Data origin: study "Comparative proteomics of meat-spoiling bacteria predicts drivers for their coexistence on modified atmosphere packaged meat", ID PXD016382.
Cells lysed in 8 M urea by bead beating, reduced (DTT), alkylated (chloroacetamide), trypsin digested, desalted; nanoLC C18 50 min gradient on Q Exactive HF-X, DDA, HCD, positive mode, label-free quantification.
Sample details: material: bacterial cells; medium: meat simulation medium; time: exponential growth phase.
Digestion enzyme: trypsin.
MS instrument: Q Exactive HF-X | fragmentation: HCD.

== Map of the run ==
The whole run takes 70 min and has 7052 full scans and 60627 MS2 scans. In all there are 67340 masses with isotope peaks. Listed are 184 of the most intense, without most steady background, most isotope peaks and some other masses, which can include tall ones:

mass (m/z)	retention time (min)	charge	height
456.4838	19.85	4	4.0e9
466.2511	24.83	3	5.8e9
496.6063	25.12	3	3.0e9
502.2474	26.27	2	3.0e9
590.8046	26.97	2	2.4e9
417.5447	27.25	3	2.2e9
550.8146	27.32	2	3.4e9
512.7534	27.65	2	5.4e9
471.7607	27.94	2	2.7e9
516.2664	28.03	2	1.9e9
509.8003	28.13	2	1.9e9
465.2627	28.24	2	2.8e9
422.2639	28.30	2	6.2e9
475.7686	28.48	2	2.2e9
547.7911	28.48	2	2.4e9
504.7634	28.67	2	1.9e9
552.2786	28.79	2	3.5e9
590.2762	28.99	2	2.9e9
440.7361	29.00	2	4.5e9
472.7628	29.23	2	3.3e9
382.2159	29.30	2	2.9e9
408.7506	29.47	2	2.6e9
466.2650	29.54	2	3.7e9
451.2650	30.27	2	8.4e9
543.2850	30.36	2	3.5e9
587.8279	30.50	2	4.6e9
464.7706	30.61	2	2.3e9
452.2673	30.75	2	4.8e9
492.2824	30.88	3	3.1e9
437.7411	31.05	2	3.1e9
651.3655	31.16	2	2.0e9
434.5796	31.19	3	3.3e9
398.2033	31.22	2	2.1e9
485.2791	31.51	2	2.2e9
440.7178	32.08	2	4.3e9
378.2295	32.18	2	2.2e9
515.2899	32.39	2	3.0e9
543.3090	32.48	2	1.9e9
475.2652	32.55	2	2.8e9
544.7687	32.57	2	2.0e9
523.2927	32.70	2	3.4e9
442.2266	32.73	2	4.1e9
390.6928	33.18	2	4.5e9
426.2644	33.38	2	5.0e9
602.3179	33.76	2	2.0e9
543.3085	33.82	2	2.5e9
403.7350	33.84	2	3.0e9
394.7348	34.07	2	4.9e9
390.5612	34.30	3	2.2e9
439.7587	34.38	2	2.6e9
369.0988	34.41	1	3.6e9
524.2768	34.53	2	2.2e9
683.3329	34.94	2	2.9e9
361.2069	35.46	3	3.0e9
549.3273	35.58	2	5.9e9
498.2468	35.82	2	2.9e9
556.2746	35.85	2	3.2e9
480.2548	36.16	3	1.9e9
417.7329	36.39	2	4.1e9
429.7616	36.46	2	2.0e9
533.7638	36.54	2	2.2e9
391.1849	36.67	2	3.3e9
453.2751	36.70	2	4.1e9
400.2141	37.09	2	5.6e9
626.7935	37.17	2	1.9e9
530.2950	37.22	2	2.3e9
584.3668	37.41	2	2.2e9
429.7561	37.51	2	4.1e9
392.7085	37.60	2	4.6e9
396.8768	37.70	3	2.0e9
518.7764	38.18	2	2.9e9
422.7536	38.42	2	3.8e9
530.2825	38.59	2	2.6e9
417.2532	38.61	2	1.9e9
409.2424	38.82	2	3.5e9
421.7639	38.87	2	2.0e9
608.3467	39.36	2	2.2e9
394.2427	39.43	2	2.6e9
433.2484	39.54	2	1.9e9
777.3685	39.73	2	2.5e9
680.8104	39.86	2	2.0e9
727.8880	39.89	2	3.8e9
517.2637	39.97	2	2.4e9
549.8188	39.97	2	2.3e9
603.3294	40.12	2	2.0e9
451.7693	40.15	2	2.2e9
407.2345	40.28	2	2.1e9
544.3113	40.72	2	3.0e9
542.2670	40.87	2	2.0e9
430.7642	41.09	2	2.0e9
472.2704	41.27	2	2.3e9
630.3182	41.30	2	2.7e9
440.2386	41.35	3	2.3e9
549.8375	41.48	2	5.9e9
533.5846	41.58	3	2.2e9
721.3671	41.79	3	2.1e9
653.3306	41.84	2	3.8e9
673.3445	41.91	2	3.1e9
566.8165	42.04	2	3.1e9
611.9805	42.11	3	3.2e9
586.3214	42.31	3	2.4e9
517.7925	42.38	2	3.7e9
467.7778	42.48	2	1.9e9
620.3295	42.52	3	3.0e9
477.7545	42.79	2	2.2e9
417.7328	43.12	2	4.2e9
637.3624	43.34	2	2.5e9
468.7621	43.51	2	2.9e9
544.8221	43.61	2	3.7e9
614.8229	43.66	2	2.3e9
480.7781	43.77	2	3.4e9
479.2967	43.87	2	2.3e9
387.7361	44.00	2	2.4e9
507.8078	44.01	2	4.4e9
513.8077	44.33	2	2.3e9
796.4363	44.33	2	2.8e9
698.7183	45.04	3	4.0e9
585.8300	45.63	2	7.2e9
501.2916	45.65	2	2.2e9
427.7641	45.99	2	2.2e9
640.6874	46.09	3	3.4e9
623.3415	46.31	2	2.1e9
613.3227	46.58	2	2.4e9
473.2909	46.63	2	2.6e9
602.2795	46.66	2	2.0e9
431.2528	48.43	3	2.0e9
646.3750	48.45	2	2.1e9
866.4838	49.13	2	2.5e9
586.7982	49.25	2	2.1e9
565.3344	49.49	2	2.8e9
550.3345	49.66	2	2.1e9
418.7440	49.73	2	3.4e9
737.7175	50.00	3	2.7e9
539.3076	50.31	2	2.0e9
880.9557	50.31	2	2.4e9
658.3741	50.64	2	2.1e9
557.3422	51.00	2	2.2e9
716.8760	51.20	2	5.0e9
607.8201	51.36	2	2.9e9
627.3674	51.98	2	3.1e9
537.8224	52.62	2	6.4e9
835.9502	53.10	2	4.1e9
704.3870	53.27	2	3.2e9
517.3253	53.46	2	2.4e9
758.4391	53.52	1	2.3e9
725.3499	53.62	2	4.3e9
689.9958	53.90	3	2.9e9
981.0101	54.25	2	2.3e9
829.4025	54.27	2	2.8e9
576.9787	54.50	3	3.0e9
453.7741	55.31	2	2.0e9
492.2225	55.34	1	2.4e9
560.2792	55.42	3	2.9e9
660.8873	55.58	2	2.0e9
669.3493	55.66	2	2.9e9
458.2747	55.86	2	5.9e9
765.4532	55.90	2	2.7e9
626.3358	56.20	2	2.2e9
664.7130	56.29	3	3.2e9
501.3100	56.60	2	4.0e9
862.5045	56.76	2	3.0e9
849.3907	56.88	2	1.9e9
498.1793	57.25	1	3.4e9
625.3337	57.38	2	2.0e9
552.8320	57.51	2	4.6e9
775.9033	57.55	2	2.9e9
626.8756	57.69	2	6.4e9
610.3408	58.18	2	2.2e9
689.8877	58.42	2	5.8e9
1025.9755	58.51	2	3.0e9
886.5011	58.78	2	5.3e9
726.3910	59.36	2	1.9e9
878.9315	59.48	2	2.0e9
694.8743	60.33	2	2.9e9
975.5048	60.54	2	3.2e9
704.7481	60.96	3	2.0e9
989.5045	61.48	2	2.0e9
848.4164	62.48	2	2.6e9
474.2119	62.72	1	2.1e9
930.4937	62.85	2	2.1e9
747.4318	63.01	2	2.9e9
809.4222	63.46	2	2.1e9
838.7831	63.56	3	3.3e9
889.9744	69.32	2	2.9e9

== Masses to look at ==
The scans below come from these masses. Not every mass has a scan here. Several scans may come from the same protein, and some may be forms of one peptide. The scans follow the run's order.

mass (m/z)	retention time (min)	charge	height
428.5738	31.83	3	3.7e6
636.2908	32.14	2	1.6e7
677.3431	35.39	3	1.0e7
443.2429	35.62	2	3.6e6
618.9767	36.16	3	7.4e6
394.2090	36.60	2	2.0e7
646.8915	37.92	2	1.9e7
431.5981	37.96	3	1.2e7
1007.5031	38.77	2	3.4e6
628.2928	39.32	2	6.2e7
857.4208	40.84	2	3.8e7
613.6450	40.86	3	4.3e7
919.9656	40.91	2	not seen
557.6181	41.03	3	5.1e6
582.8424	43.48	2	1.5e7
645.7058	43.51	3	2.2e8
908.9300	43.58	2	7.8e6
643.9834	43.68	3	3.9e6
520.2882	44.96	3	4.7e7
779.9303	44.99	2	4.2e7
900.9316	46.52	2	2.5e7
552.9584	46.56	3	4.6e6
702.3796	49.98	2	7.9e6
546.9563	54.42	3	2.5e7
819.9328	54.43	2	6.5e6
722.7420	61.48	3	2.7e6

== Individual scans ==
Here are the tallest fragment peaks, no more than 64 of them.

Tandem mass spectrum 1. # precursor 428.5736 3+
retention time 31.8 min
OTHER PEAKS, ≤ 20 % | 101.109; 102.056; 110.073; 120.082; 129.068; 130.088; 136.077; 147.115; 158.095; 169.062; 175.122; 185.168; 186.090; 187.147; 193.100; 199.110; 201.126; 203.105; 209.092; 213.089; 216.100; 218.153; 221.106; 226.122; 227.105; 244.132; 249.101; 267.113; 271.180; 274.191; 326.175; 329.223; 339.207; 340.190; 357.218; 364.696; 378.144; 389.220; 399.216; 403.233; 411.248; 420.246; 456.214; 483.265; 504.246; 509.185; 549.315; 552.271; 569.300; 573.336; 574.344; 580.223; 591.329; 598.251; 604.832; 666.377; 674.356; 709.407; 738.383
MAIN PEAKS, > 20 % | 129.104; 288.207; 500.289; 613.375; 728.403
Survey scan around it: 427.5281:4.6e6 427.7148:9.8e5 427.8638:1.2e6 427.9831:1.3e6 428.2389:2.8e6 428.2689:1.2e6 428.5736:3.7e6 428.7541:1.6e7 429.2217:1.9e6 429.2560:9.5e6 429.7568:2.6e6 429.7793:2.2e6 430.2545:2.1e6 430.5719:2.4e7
Best hit: GQGRLPGIDGNAK selected as M+1
Match confidence: 0.90
Other possibilities: none close
Peaks accounted for: immonium K (101.109) | y1-H2O (129.104) | y1-NH3 (130.088) | y1 (147.115) | a2 (158.095) | b2-NH3 (169.062) | b2 (186.090) | y2-NH3 (201.126) | y2 (218.153) | y4 (389.220) | b4 (399.216) | y5 (504.246) | y11^2 (549.315) | y12-NH3^2 (604.832) | b7 (666.377) | y7 (674.356)

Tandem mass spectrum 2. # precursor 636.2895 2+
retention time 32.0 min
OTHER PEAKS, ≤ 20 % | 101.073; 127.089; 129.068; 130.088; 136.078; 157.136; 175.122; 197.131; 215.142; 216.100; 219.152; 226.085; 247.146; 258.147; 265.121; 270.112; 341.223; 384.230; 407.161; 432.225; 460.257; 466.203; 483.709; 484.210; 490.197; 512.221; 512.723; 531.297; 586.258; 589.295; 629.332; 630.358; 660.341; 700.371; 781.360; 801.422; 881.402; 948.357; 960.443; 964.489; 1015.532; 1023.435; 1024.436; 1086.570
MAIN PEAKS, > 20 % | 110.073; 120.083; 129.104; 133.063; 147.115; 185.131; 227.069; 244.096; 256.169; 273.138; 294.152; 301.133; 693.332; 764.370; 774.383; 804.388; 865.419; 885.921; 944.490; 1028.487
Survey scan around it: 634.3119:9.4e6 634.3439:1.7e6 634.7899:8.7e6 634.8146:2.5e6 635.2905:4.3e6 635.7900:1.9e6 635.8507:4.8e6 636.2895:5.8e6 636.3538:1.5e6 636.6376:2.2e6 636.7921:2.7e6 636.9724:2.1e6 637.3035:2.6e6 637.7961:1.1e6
Best hit: DQYTAGGLGDM(+15.99)K
Match confidence: 0.99
Other possibilities: none close
Peaks accounted for: immonium Q (101.073) | y1-H2O (129.104) | y1-NH3 (130.088) | immonium Y (136.078) | y1 (147.115) | a2 (216.100) | b2-H2O (226.085) | b2-NH3 (227.069) | b2 (244.096) | y2 (294.152) | b3 (407.161) | y4 (466.203) | b4-H2O (490.197) | y7-CH4SO (629.332) | y7 (693.332) | y8-CH4SO (700.371) | y8 (764.370) | y9-CH4SO (801.422) | y9 (865.419) | y10-CH4SO (964.489) | y10 (1028.487)
Probably co-isolated: LAAAGINAENAQK (2+), giving b2 (185.131) | b3 (256.169) | b5 (384.230) | y4 (460.257) | y6 (660.341) | y7 (774.383) | y9 (944.490) | y10 (1015.532) | y11 (1086.570)

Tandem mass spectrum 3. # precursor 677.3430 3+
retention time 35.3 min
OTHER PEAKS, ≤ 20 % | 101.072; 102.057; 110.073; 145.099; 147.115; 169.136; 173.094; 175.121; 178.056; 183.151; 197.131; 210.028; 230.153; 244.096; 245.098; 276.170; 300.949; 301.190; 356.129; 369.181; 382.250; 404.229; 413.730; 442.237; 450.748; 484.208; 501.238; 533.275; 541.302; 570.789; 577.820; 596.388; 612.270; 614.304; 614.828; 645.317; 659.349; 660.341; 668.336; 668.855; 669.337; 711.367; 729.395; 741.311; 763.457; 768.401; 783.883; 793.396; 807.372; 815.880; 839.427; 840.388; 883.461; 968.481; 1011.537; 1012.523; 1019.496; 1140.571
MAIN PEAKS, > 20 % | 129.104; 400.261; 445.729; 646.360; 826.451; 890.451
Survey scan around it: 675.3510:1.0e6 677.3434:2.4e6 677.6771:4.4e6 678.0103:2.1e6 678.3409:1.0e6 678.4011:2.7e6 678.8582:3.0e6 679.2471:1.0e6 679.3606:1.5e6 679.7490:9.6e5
Best hit: ATKVPVGDDQEPM(+15.99)LEQTR
Match confidence: 0.99
Other possibilities: none close
Peaks accounted for: immonium Q (101.072) | immonium E (102.057) | a2 (145.099) | internal VP-CO (169.136) | b2 (173.094) | y1 (175.121) | internal VP (197.131) | internal TK (230.153) | internal DQ (244.096) | internal PM(+15.99) (245.098) | y2 (276.170) | b3 (301.190) | internal PVGD (369.181) | b4-H2O (382.250) | b4 (400.261) | y3 (404.229) | y7-CH4SO^2 (413.730) | b9^2 (442.237) | y7^2 (445.729) | internal PVGDD (484.208) | y4 (533.275) | b11^2 (570.789) | b6 (596.388) | internal PVGDDQ (612.270) | y5 (646.360) | y6-CH4SO (729.395) | y14-CH4SO^2 (783.883) | y6 (793.396) | y14-NH3^2 (807.372) | y14^2 (815.880) | y7-CH4SO (826.451) | b9 (883.461) | y7 (890.451) | y8 (1019.496) | b11 (1140.571)

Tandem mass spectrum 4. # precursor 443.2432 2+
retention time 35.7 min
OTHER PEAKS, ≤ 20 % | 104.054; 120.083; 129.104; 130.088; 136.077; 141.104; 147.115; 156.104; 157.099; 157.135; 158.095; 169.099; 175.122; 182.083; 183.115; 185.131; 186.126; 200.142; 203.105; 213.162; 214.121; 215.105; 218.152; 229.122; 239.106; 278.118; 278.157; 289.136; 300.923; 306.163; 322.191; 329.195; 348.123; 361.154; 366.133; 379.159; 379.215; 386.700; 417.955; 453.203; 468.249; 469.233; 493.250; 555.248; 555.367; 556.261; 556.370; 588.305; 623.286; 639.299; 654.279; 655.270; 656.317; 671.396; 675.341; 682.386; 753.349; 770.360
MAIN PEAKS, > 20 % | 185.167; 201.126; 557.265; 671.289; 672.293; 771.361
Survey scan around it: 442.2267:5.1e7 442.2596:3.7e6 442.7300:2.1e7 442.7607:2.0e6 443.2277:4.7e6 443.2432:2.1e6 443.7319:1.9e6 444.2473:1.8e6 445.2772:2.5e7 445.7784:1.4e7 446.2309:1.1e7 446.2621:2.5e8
Best hit: LPGIDGN(+0.98)AK
Match confidence: 0.35
Other possibilities: none close
Peaks accounted for: y1-NH3 (130.088) | y1 (147.115) | y2-NH3 (201.126) | y2 (218.152) | y8^2 (386.700) | y7 (675.341)

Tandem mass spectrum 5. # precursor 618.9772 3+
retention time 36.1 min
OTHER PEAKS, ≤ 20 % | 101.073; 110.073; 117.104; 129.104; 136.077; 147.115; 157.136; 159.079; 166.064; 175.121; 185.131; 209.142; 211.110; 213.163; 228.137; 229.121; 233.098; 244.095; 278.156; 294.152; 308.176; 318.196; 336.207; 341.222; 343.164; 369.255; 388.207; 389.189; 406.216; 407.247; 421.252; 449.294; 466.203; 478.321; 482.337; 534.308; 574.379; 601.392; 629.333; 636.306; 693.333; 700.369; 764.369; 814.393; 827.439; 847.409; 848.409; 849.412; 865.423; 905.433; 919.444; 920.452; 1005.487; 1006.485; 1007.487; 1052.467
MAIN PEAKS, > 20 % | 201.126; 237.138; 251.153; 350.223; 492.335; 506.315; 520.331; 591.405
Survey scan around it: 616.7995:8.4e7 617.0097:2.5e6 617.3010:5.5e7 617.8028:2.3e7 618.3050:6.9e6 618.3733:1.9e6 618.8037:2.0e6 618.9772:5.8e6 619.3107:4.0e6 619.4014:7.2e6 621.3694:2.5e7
Against scan 2, this peptide measures about 583.35 Da heavier. Shared peaks include that scan's y1, y2, y4, y7, y8 and y9. Moved by the same mass: scan 2's b2 to 827.439 (b7 here).
Best hit: VQDLKDQYTAGGLGDM(+15.99)K
Match confidence: 0.90
Other possibilities: none close
Peaks accounted for: immonium Q (101.073) | y1-H2O (129.104) | immonium Y (136.077) | y1 (147.115) | b2-NH3 (211.110) | b2 (228.137) | y2 (294.152) | b3 (343.164) | y4 (466.203) | y7-CH4SO (629.333) | y6 (636.306) | y7 (693.333) | y8-CH4SO (700.369) | y8 (764.369) | y15^2 (814.393) | b7 (827.439) | y9-H2O (847.409) | y9 (865.423)

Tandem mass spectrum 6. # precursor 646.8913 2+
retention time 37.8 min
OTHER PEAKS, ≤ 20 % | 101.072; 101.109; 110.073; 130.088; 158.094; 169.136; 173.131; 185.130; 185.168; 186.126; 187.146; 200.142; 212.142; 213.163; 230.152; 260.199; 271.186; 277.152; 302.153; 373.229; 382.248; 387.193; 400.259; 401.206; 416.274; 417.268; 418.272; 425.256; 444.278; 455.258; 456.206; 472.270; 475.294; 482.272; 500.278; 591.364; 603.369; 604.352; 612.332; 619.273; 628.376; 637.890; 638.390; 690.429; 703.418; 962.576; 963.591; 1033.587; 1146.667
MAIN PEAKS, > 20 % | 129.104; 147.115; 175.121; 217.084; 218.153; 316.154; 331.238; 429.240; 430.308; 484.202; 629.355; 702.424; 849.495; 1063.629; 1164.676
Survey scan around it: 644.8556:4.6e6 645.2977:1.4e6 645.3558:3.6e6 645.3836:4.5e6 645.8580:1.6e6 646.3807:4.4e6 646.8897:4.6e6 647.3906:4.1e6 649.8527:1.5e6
Best hit: KTTIFVQSQIK
Match confidence: 0.99
Other possibilities: none close
Peaks accounted for: immonium Q (101.072) | a1 (101.109) | y1-H2O (129.104) | y1-NH3 (130.088) | y1 (147.115) | b2-H2O (212.142) | b2 (230.152) | y2 (260.199) | y4 (475.294) | prec-H2O^2 (637.890) | prec-H2O^2 iso1 (638.390) | b6 (690.429) | y6 (702.424) | y7 (849.495) | y8 (962.576) | b9 (1033.587) | y9 (1063.629) | b10 (1146.667) | y10 (1164.676)

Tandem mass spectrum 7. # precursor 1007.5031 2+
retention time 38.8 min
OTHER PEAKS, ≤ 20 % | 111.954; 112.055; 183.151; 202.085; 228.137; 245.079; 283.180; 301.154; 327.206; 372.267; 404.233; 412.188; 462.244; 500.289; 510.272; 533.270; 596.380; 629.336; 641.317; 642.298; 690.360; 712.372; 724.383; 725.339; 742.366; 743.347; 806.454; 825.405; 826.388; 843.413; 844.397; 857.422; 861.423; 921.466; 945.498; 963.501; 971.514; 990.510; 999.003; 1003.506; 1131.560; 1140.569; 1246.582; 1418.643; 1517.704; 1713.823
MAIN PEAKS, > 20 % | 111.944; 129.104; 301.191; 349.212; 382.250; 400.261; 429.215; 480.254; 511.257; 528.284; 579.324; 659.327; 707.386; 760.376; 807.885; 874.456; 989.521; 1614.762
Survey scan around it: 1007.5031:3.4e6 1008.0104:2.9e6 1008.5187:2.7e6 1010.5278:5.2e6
Compared with scan 3, the neutral mass is about 16.02 Da lighter. Recurring here: scan 3's b3, b4, b6, b11, y3 and y4. Shifted by that mass, divided by the ion's charge: scan 3's y14^2 to 807.885.
Best hit: ATKVPVGDDQEPMLEQTR
Match confidence: 0.90
Other possibilities: none close
Peaks accounted for: b3-H2O (283.180) | b3 (301.191) | a4 (372.267) | b4-H2O (382.250) | b4 (400.261) | y3 (404.233) | y4 (533.270) | b6 (596.380) | y5-NH3 (629.336) | y6-NH3 (760.376) | y14^2 (807.885) | y15^2 (857.422) | b16-NH3^2 (861.423) | y7 (874.456) | y16^2 (921.466) | prec-NH3^2 (999.003) | y8 (1003.506) | y9 (1131.560) | b11 (1140.569) | y10 (1246.582) | y12 (1418.643) | y13 (1517.704) | y14 (1614.762) | y15 (1713.823)

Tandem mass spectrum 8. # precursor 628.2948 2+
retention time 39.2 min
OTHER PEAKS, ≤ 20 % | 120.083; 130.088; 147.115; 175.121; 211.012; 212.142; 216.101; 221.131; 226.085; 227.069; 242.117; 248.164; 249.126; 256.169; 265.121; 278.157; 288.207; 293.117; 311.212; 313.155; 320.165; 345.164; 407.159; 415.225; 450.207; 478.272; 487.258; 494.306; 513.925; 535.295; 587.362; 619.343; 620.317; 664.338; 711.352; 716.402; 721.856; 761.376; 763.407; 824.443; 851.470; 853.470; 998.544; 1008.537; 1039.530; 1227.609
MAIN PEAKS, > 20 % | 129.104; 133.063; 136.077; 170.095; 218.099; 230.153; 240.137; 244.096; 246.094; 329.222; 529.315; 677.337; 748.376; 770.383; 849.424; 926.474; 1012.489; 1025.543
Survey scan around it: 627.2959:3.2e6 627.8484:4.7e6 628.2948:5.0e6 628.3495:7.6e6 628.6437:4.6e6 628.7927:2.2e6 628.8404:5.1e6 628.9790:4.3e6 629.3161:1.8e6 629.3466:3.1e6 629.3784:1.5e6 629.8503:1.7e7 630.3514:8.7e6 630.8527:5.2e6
Relative to scan 2, the neutral mass is about 15.99 Da lighter. Recurring here: scan 2's b2, b3 and y1. Moved by the same mass: that scan's y2 to 278.157, y4 to 450.207, y7 to 677.337, y8 to 748.376, y9 to 849.424.
Best hit: DQYTAGGLGDMK
Match confidence: 0.99
Other possibilities: none close
Peaks accounted for: y1-H2O (129.104) | y1-NH3 (130.088) | immonium Y (136.077) | y1 (147.115) | a2 (216.101) | b2-H2O (226.085) | b2-NH3 (227.069) | b2 (244.096) | y2 (278.157) | b3 (407.159) | y4 (450.207) | y6 (620.317) | y7 (677.337) | y8 (748.376) | y9 (849.424) | y10 (1012.489)
Probably co-isolated: TKVYVEGPFSK (2+), giving b2 (230.153) | b3 (329.222) | y4 (478.272) | y5 (535.295) | y6 (664.338) | y7 (763.407) | y8 (926.474) | y9 (1025.543)

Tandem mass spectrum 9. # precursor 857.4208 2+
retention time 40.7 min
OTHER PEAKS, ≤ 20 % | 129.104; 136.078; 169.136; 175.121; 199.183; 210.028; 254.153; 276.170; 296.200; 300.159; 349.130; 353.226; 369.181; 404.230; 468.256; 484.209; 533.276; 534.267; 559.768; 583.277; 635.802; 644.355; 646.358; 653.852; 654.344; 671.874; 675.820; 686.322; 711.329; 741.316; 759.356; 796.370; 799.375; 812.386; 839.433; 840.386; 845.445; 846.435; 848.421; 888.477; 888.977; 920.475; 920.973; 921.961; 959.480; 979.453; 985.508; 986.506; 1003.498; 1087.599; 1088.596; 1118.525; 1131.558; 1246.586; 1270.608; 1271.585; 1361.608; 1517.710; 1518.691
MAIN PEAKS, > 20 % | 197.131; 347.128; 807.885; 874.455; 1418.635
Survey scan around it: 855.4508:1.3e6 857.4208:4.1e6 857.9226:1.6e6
Compared with scan 7, this peptide measures about 300.16 Da lighter. Recurring here: scan 7's y4, y7, y8, y9, y10, y12, y13 and y14^2. Moved by the same mass: scan 7's b11 to 840.386 (b8 here).
Best hit: VPVGDDQEPMLEQTR
Match confidence: 0.99
Other possibilities: none close
Peaks accounted for: a2 (169.136) | y1 (175.121) | b2 (197.131) | internal PVG (254.153) | y2 (276.170) | b3 (296.200) | b4 (353.226) | internal PVGD (369.181) | y3 (404.230) | b5 (468.256) | internal PVGDD (484.209) | y4 (533.276) | b6 (583.277) | y5 (646.358) | y13^2 (759.356) | y14-NH3^2 (799.375) | y14^2 (807.885) | a8 (812.386) | b8 (840.386) | prec-H2O^2 (848.421) | y7 (874.455) | y8 (1003.498) | y9 (1131.558) | y10 (1246.586) | y11 (1361.608) | y12 (1418.635) | y13 (1517.710)

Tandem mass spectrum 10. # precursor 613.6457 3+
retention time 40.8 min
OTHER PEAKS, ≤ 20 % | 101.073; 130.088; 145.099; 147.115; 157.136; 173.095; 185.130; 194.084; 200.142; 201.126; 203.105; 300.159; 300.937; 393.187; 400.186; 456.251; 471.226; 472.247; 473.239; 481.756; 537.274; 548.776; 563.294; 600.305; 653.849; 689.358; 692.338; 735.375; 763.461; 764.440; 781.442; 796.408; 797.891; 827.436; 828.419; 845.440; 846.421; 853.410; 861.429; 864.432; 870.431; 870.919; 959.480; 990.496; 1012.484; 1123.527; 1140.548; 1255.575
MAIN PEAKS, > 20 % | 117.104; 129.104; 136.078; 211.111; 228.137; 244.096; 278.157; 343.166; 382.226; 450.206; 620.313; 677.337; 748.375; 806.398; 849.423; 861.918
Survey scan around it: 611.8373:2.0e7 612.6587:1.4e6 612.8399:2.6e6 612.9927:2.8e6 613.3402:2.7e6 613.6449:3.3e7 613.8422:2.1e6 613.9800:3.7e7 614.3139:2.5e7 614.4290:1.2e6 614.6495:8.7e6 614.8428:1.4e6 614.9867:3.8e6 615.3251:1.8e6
Relative to scan 5, the neutral mass is about 15.99 Da lighter. Recurring here: scan 5's b2, b3, b7 and y1. Moved by the same mass: that scan's y2 to 278.157, y4 to 450.206, y6 to 620.313, y7 to 677.337, y8 to 748.375.
Best hit: VQDLKDQYTAGGLGDMK
Match confidence: 0.99
Other possibilities: none close
Peaks accounted for: immonium Q (101.073) | y1-H2O (129.104) | y1-NH3 (130.088) | immonium Y (136.078) | internal TA-CO (145.099) | y1 (147.115) | internal TA (173.095) | a2 (200.142) | b2-NH3 (211.111) | b2 (228.137) | internal QD (244.096) | y2 (278.157) | b3 (343.166) | y3 (393.187) | y4 (450.206) | b4 (456.251) | internal DLKD (472.247) | b9-H2O^2 (537.274) | y5 (563.294) | y6 (620.313) | y7 (677.337) | y13^2 (692.338) | y8 (748.375) | y15-NH3^2 (797.891) | y15^2 (806.398) | b7 (827.436) | y9 (849.423) | y16-H2O^2 (861.429) | y16-NH3^2 (861.918) | y16^2 (870.431) | b8 (990.496) | y10 (1012.484) | y11-NH3 (1123.527) | y11 (1140.548) | y12 (1255.575)

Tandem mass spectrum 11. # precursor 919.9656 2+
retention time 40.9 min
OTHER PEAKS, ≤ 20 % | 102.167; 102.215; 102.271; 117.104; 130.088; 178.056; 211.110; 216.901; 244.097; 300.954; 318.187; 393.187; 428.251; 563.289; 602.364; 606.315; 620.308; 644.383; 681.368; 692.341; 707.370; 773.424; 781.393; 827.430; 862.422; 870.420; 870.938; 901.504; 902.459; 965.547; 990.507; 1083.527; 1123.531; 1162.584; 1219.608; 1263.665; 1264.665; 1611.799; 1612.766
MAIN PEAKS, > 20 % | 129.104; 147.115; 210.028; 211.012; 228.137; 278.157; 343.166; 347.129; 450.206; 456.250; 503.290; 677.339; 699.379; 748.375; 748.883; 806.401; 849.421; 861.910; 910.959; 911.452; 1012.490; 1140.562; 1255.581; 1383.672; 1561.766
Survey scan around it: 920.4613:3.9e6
Same neutral mass as scan 10, at another charge and at about the same time. The peaks in common include scan 10's y8, y9, y10, y11, y12, y13^2, y15^2 and y16^2.
Best hit: VQDLKDQYTAGGLGDMK
Match confidence: 0.99
Other possibilities: none close
Peaks accounted for: y1-H2O (129.104) | y1-NH3 (130.088) | y1 (147.115) | b2-NH3 (211.110) | b2 (228.137) | internal QD (244.097) | y2 (278.157) | b3 (343.166) | y3 (393.187) | y4 (450.206) | b4 (456.250) | y5 (563.289) | y6 (620.308) | y7 (677.339) | b6-H2O (681.368) | y13^2 (692.341) | b6 (699.379) | y8 (748.375) | y14^2 (748.883) | b15^2 (781.393) | y15^2 (806.401) | b7 (827.430) | y9 (849.421) | y16-NH3^2 (861.910) | y16^2 (870.420) | prec-H2O^2 (910.959) | prec-NH3^2 (911.452) | b8 (990.507) | y10 (1012.490) | y11-NH3 (1123.531) | y11 (1140.562) | b10 (1162.584) | b11 (1219.608) | y12 (1255.581) | y13 (1383.672) | b15 (1561.766) | y15 (1611.799)

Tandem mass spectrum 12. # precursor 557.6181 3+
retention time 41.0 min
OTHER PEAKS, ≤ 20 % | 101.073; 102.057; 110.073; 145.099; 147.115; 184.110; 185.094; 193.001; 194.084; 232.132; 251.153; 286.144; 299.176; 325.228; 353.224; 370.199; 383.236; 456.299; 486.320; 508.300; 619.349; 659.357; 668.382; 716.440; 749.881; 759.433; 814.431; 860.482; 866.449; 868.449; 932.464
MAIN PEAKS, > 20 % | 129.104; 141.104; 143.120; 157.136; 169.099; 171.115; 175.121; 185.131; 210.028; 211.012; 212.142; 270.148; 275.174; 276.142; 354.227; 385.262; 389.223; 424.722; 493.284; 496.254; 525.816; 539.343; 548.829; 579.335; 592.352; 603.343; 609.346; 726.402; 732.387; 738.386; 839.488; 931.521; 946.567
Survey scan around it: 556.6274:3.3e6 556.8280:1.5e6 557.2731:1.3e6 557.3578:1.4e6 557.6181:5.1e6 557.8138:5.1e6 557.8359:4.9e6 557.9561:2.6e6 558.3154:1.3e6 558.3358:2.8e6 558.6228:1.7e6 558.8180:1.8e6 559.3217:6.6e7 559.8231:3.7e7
Best hit: HLIEVM(+15.99)EAEM(+15.99)APIR
Match confidence: 0.90
Other possibilities: none close
Peaks accounted for: immonium E (102.057) | immonium H (110.073) | y1 (175.121) | b2 (251.153) | b6^2 (370.199) | y3 (385.262) | y4 (456.299) | b4 (493.284) | b5 (592.352) | y6-CH4SO (668.382) | y6 (732.387) | y8 (932.464)

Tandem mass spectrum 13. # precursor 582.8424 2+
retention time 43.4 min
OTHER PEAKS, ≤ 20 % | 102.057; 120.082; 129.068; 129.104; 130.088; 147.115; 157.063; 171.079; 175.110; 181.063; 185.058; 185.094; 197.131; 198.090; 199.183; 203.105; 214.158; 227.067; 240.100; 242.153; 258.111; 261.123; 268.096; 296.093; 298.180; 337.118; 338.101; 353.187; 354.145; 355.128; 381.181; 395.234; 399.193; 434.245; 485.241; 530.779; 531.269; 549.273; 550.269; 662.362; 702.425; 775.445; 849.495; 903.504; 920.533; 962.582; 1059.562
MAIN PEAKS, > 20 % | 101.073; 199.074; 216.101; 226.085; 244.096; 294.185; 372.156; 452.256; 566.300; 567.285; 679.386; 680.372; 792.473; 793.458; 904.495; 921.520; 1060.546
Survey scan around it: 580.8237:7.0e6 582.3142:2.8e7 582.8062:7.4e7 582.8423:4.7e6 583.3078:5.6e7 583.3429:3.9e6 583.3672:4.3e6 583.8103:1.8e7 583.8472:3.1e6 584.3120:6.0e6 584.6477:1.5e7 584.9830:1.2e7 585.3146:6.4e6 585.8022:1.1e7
Compared with scan 6, this peptide measures about 128.10 Da lighter. The peaks in common include scan 6's y1, y6, y7 and y8.
Best hit: TTIFVQSQIK
Match confidence: 0.90
Other possibilities: none close
Peaks accounted for: immonium Q (101.073) | immonium F (120.082) | y1-H2O (129.104) | y1-NH3 (130.088) | y1 (147.115) | a2 (175.110) | b2-H2O (185.094) | b2 (203.105) | b3-H2O (298.180) | y6 (702.425) | y7 (849.495) | y8 (962.582)
Probably co-isolated: NEQLLNGTFK (2+), giving b2 (244.096) | y2 (294.185) | b3 (372.156) | y3 (395.234) | y4 (452.256) | b4 (485.241) | y5 (566.300) | y6 (679.386) | y7 (792.473) | y8 (920.533)

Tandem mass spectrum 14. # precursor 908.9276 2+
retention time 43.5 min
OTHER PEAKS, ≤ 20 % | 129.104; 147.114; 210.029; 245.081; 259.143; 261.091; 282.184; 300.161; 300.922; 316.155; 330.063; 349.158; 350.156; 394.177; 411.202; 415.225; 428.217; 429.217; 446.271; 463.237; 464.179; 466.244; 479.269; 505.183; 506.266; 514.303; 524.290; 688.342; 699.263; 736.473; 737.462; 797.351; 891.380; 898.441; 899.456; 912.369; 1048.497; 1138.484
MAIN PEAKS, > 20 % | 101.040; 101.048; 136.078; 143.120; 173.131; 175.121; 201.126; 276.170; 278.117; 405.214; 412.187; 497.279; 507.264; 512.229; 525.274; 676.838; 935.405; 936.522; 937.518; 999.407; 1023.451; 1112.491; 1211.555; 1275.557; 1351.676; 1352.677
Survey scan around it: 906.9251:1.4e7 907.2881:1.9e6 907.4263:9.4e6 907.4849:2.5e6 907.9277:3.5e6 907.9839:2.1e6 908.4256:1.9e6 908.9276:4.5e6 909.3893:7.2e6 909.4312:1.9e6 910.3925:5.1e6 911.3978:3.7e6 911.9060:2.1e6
Best hit: SLGNGIYISDDTDTM(+15.99)AK
Match confidence: 0.90
Other possibilities: none close
Peaks accounted for: y1-H2O (129.104) | immonium Y (136.078) | y1 (147.114) | a2 (173.131) | b2 (201.126) | internal ISD (316.155) | b5-H2O (411.202) | b5-NH3 (412.187) | b5 (429.217) | y4 (466.244) | b6-H2O (524.290) | b6-NH3 (525.274) | b7-NH3 (688.342) | y7 (797.351) | y8 (912.369) | y9-CH4SO (935.405) | y9 (999.407) | y10-CH4SO (1048.497) | y10 (1112.491) | y11-CH4SO (1211.555) | y11 (1275.557)

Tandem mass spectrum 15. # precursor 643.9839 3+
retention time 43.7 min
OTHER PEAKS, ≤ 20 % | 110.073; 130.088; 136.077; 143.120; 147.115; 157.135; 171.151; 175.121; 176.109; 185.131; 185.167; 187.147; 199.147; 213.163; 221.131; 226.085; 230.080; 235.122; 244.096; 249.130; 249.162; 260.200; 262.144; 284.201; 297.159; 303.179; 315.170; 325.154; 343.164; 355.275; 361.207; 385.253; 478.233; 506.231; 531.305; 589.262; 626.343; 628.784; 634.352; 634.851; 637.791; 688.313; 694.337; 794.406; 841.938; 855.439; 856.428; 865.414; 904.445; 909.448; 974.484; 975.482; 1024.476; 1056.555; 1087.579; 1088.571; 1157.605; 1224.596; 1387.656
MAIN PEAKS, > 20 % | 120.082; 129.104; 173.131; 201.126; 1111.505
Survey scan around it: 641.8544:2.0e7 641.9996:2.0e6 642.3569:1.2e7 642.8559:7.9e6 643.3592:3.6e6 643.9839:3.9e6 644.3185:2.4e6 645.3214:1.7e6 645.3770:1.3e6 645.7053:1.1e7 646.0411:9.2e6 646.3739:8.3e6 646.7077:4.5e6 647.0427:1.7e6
Best hit: SLGN(+0.98)GIYISDDTDTMAKK
Match confidence: 0.90
Other possibilities: none close
Peaks accounted for: y1-H2O (129.104) | y1-NH3 (130.088) | immonium Y (136.077) | y1 (147.115) | a2 (173.131) | b2 (201.126) | internal GN(+0.98)G (230.080) | internal LGN(+0.98)G (343.164) | y12^2 (694.337) | y16^2 (865.414) | y8 (909.448) | y9 (1024.476) | y10 (1111.505) | y11 (1224.596) | y12 (1387.656)

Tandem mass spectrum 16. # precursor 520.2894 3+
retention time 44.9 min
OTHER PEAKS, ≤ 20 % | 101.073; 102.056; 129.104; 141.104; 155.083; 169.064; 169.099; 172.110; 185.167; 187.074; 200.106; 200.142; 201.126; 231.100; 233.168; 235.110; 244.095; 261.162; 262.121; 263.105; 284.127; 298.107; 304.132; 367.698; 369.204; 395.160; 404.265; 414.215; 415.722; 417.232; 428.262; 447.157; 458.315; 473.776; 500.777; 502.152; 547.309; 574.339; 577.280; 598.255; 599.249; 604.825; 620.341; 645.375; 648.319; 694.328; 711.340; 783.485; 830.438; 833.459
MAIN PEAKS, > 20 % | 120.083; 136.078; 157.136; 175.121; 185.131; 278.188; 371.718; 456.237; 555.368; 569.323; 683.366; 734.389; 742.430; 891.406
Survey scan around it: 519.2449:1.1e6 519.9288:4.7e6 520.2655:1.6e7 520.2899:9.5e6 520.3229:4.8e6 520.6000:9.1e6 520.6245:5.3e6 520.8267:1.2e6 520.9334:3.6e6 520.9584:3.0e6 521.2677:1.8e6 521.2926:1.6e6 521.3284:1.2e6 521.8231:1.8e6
Best hit: RQEYAQDIPAVLR
Match confidence: 0.99
Other possibilities: none close
Peaks accounted for: immonium Q (101.073) | immonium E (102.056) | immonium Y (136.078) | y1 (175.121) | y5^2 (278.188) | b3 (414.215) | y4 (458.315) | y5 (555.368) | b4 (577.280) | b5 (648.319) | y7 (783.485) | b7 (891.406)

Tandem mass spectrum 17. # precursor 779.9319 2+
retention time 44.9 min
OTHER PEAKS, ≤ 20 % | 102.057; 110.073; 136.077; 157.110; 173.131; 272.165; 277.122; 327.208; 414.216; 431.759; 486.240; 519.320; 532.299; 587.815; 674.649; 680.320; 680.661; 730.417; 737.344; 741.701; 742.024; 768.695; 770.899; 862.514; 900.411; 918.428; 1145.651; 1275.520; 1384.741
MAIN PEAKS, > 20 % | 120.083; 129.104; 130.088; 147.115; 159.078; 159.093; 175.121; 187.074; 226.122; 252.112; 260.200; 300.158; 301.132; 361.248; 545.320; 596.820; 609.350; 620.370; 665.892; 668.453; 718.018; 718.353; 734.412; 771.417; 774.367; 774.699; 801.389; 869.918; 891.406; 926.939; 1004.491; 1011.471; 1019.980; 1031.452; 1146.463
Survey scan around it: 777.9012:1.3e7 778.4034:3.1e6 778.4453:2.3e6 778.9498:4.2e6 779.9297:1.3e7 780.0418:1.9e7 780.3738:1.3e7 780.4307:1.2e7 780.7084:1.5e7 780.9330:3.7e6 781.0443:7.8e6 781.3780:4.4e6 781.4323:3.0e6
The same neutral mass as scan 16, in a different charge state and at about the same time. Shared peaks include that scan's b3, b7 and y1.
Best hit: RQEYAQDIPAVLR
Match confidence: 0.90
Other possibilities: none close
Peaks accounted for: immonium E (102.057) | immonium Y (136.077) | y1-H2O (157.110) | y1 (175.121) | b3 (414.216) | y6 (668.453) | prec-NH3^2 (771.417) | b7 (891.406) | b8 (1004.491) | y10 (1145.651) | b12 (1384.741)

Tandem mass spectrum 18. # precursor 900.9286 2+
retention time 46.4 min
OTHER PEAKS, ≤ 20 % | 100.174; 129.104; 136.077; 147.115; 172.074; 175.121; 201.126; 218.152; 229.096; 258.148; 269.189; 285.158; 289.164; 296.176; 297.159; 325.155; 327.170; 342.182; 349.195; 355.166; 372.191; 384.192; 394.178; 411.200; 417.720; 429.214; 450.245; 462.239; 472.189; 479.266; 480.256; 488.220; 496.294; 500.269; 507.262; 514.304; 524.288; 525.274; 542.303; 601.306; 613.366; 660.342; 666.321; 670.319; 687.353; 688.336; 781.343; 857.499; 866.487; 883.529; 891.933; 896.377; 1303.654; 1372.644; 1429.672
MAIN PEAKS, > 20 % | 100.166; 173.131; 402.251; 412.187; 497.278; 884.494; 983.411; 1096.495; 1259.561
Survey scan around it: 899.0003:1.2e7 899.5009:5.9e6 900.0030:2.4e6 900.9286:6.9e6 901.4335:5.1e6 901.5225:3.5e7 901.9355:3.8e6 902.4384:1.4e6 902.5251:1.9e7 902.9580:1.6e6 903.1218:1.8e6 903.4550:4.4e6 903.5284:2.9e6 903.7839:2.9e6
Relative to scan 14, this peptide measures about 16.00 Da lighter. Recurring here: that scan's b2, b5 and y1. Moved by the same mass: that scan's y4 to 450.245, y7 to 781.343, y8 to 896.377, y9 to 983.411, y10 to 1096.495.
Best hit: SLGNGIYISDDTDTMAK
Match confidence: 0.99
Other possibilities: none close
Peaks accounted for: y1-H2O (129.104) | immonium Y (136.077) | y1 (147.115) | internal GN (172.074) | a2 (173.131) | b2 (201.126) | y2 (218.152) | internal GNG (229.096) | b3 (258.148) | internal LGN (285.158) | internal LGNG (342.182) | y3 (349.195) | b4-NH3 (355.166) | b4 (372.191) | b5-H2O (411.200) | b5-NH3 (412.187) | b5 (429.214) | y4 (450.245) | a6 (514.304) | b6-H2O (524.288) | b6-NH3 (525.274) | b6 (542.303) | y6 (666.321) | b7-H2O (687.353) | b7-NH3 (688.336) | y7 (781.343) | prec-H2O^2 (891.933) | y8 (896.377) | y9 (983.411) | y10 (1096.495) | y11 (1259.561) | y12 (1372.644) | y13 (1429.672)

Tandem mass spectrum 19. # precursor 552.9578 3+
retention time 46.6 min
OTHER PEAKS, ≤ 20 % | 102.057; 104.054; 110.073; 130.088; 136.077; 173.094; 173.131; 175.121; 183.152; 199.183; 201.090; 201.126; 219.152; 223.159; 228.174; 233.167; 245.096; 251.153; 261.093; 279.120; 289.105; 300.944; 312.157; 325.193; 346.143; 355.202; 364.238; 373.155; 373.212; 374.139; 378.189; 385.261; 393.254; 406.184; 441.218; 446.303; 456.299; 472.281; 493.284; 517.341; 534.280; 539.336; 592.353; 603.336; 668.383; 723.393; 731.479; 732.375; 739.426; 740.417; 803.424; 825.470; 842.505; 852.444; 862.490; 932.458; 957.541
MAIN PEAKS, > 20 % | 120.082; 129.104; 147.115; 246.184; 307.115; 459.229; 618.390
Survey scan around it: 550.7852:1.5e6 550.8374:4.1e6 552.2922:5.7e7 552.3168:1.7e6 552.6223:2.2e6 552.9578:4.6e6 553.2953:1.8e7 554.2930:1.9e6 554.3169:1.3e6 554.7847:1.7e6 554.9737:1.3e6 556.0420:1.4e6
Best hit: HLIEVMEAEM(+15.99)APIR selected as M+2
Match confidence: 0.90
Other possibilities: none close
Peaks accounted for: immonium E (102.057) | immonium M (104.054) | immonium H (110.073) | y1 (175.121) | a2 (223.159) | b2 (251.153) | b3 (364.238) | y3 (385.261) | y4 (456.299) | b4 (493.284) | y5-CH4SO (539.336) | b5 (592.353) | y5 (603.336) | y6-CH4SO (668.383) | b6 (723.393) | y6 (732.375) | y7 (803.424) | b7 (852.444) | y8 (932.458)

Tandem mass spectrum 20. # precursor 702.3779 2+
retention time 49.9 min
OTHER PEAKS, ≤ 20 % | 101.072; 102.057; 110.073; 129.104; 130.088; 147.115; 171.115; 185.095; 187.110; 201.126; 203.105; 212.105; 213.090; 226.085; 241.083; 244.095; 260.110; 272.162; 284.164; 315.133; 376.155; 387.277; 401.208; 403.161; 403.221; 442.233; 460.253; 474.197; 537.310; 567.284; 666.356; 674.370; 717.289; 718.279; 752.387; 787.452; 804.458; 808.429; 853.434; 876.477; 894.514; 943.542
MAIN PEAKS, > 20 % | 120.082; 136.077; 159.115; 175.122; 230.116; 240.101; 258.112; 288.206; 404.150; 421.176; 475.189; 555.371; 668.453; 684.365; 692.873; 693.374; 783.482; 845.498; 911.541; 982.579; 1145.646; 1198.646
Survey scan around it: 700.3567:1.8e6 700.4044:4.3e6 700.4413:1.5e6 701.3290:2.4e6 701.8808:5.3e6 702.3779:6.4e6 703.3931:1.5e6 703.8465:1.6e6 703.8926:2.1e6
Best hit: QEYAQDIPAVLR selected as M+1
Match confidence: 0.99
Other possibilities: none close
Peaks accounted for: a1 (101.072) | immonium E (102.057) | immonium Y (136.077) | internal AV (171.115) | y1 (175.122) | a2 (230.116) | b2-H2O (240.101) | b2-NH3 (241.083) | internal QD (244.095) | b2 (258.112) | y2 (288.206) | internal AQD (315.133) | y3 (387.277) | b3-NH3 (404.150) | b3 (421.176) | b4-NH3 (475.189) | y5 (555.371) | y6 (668.453) | prec-H2O^2 (692.873) | prec-H2O^2 iso1 (693.374) | b6-H2O (717.289) | b6-NH3 (718.279) | y7 (783.482) | y8-NH3 (894.514) | y8 (911.541) | y9 (982.579) | y10 (1145.646)

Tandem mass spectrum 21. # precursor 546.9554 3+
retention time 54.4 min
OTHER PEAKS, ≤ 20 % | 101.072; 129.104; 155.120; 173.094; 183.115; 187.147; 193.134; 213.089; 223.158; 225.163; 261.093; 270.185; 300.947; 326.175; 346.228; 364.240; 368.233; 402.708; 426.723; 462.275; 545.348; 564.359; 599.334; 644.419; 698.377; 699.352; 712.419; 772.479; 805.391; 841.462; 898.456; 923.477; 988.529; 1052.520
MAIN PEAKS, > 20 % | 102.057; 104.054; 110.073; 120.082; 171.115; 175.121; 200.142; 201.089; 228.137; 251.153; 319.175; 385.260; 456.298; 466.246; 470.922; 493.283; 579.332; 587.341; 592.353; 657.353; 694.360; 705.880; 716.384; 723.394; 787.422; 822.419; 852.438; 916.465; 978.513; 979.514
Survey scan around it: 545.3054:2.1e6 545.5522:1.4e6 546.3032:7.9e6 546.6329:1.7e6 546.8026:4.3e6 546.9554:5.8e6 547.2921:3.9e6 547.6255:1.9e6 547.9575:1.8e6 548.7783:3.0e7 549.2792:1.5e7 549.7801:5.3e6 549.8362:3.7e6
Compared with scan 12, the neutral mass is about 31.99 Da lighter. Recurring here: that scan's b2, b4, b5, y1, y3 and y4.
Best hit: HLIEVMEAEMAPIR
Match confidence: 0.99
Other possibilities: none close
Peaks accounted for: immonium E (102.057) | immonium M (104.054) | immonium H (110.073) | internal EA-CO (173.094) | y1 (175.121) | y3^2 (193.134) | internal EA (201.089) | a2 (223.158) | b2 (251.153) | internal ME (261.093) | b3-H2O (346.228) | b3 (364.240) | y3-NH3 (368.233) | y3 (385.260) | b7^2 (426.723) | y4 (456.298) | b4 (493.283) | a5 (564.359) | y5 (587.341) | b5 (592.353) | y6-H2O (698.377) | y6-NH3 (699.352) | y6 (716.384) | b6 (723.394) | y7 (787.422) | b7 (852.438) | y8-H2O (898.456) | y8 (916.465) | b8 (923.477) | b9 (1052.520)
Probably co-isolated: NLPPDLFEIHSLSR (3+), giving b2 (228.137) | y4 (462.275) | y5 (599.334) | y6 (712.419) | y7 (841.462) | y8 (988.529)

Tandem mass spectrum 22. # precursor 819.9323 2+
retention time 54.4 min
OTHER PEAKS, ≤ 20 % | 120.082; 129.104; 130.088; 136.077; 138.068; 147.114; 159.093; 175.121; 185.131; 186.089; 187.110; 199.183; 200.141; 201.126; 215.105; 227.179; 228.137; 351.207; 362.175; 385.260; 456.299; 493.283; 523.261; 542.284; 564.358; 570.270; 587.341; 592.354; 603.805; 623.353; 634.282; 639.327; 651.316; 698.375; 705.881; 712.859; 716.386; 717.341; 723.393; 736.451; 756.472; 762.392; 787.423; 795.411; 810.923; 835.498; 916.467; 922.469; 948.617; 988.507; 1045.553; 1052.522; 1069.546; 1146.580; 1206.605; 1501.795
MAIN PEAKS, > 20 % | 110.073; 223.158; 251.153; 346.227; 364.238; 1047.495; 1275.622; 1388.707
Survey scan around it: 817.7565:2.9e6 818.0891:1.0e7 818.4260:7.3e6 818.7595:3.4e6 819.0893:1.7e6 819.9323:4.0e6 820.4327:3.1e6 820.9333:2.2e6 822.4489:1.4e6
Same neutral mass as scan 21, in a different charge state and at about the same time. Recurring here: that scan's b9, y1, y3, y4, y5, y6, y7 and y8.
Best hit: HLIEVMEAEMAPIR
Match confidence: 0.99
Other possibilities: none close
Peaks accounted for: immonium H (110.073) | y1 (175.121) | internal LI-CO (199.183) | a2 (223.158) | internal LI (227.179) | b2 (251.153) | b3-H2O (346.227) | b3 (364.238) | y3 (385.260) | y4 (456.299) | b4 (493.283) | a5 (564.358) | y5 (587.341) | b5 (592.354) | y6-H2O (698.375) | y6 (716.386) | b6 (723.393) | y7 (787.423) | prec-H2O^2 (810.923) | y8 (916.467) | b9 (1052.522) | y10 (1146.580) | y11 (1275.622) | y12 (1388.707) | y13 (1501.795)

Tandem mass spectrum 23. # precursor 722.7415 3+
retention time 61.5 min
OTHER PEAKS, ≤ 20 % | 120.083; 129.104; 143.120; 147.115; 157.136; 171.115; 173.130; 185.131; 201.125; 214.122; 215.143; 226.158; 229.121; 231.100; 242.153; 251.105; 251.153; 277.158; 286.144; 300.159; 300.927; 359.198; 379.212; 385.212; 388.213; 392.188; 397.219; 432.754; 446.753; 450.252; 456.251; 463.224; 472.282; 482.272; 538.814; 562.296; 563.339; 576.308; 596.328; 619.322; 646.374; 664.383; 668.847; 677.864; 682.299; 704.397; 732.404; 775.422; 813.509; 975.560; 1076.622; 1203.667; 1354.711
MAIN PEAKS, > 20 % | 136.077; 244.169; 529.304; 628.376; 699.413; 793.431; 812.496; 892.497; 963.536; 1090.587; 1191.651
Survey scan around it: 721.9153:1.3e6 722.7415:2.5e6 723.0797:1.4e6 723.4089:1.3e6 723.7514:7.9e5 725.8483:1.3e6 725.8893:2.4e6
Best hit: IHQALTEVALDYLAVGIDPK
Match confidence: 0.99
Other possibilities: none close
Peaks accounted for: y1-H2O (129.104) | immonium Y (136.077) | internal VA-CO (143.120) | y1 (147.115) | internal AL-CO (157.136) | internal VA (171.115) | internal AL (185.131) | internal EV-CO (201.125) | internal LT (215.143) | y2-H2O (226.158) | internal EV (229.121) | internal TE (231.100) | y2 (244.169) | b2 (251.153) | internal YL (277.158) | internal GID (286.144) | internal EVA (300.159) | y3 (359.198) | b3 (379.212) | internal VGID (385.212) | b7-H2O^2 (388.213) | internal LDY (392.188) | b7^2 (397.219) | b8^2 (446.753) | b4 (450.252) | internal ALDY (463.224) | y4 (472.282) | b9^2 (482.272) | y5 (529.304) | b10^2 (538.814) | b5 (563.339) | b11^2 (596.328) | y6 (628.376) | b6-H2O (646.374) | b6 (664.383) | b12^2 (677.864) | y7 (699.413) | b7-H2O (775.422) | b7 (793.431) | y8 (812.496) | b8 (892.497) | b9 (963.536) | y9 (975.560) | b10 (1076.622) | y10 (1090.587) | b11 (1191.651) | y11 (1203.667) | b12 (1354.711)

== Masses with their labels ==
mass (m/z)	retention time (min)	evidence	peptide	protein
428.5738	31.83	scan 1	GQGRLPGIDGNAK selected as M+1	trpS
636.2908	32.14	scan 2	DQYTAGGLGDM(+15.99)K	trpS
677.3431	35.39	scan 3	ATKVPVGDDQEPM(+15.99)LEQTR	trpS
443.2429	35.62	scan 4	LPGIDGN(+0.98)AK (only a guess)	trpS, if the peptide is right
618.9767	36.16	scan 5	VQDLKDQYTAGGLGDM(+15.99)K	trpS
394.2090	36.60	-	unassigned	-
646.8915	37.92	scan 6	KTTIFVQSQIK	trpS
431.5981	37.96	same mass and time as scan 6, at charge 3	KTTIFVQSQIK	trpS
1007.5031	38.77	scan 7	ATKVPVGDDQEPMLEQTR	trpS
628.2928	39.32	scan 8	DQYTAGGLGDMK	trpS
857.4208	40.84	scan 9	VPVGDDQEPMLEQTR	trpS
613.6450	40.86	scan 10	VQDLKDQYTAGGLGDMK	trpS
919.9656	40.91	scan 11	VQDLKDQYTAGGLGDMK	trpS
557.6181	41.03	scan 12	HLIEVM(+15.99)EAEM(+15.99)APIR	trpS
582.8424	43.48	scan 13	TTIFVQSQIK	trpS
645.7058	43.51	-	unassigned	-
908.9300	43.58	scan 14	SLGNGIYISDDTDTM(+15.99)AK	trpS
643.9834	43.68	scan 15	SLGN(+0.98)GIYISDDTDTMAKK	trpS
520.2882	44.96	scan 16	RQEYAQDIPAVLR	trpS
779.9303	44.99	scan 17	RQEYAQDIPAVLR	trpS
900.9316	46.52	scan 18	SLGNGIYISDDTDTMAK	trpS
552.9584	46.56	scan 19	HLIEVMEAEM(+15.99)APIR selected as M+2	trpS
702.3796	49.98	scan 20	QEYAQDIPAVLR selected as M+1	trpS
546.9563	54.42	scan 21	HLIEVMEAEMAPIR	trpS
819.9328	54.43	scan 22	HLIEVMEAEMAPIR	trpS
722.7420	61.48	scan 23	IHQALTEVALDYLAVGIDPK	trpS

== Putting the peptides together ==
- Scans 1, 2, 3, 5, 6, 7, 8, 9, 10, 11, 12, 13, 14, 15, 16, 17, 18, 19, 20, 21, 22 and 23: 13 peptides of Tryptophan--tRNA ligase (trpS, A0AB35G172). These scans cover residues 59-89, 146-163, 189-201, 205-222, 260-276, 280-293 and 296-308 of its 338 residues. Scan 4 may belong here too.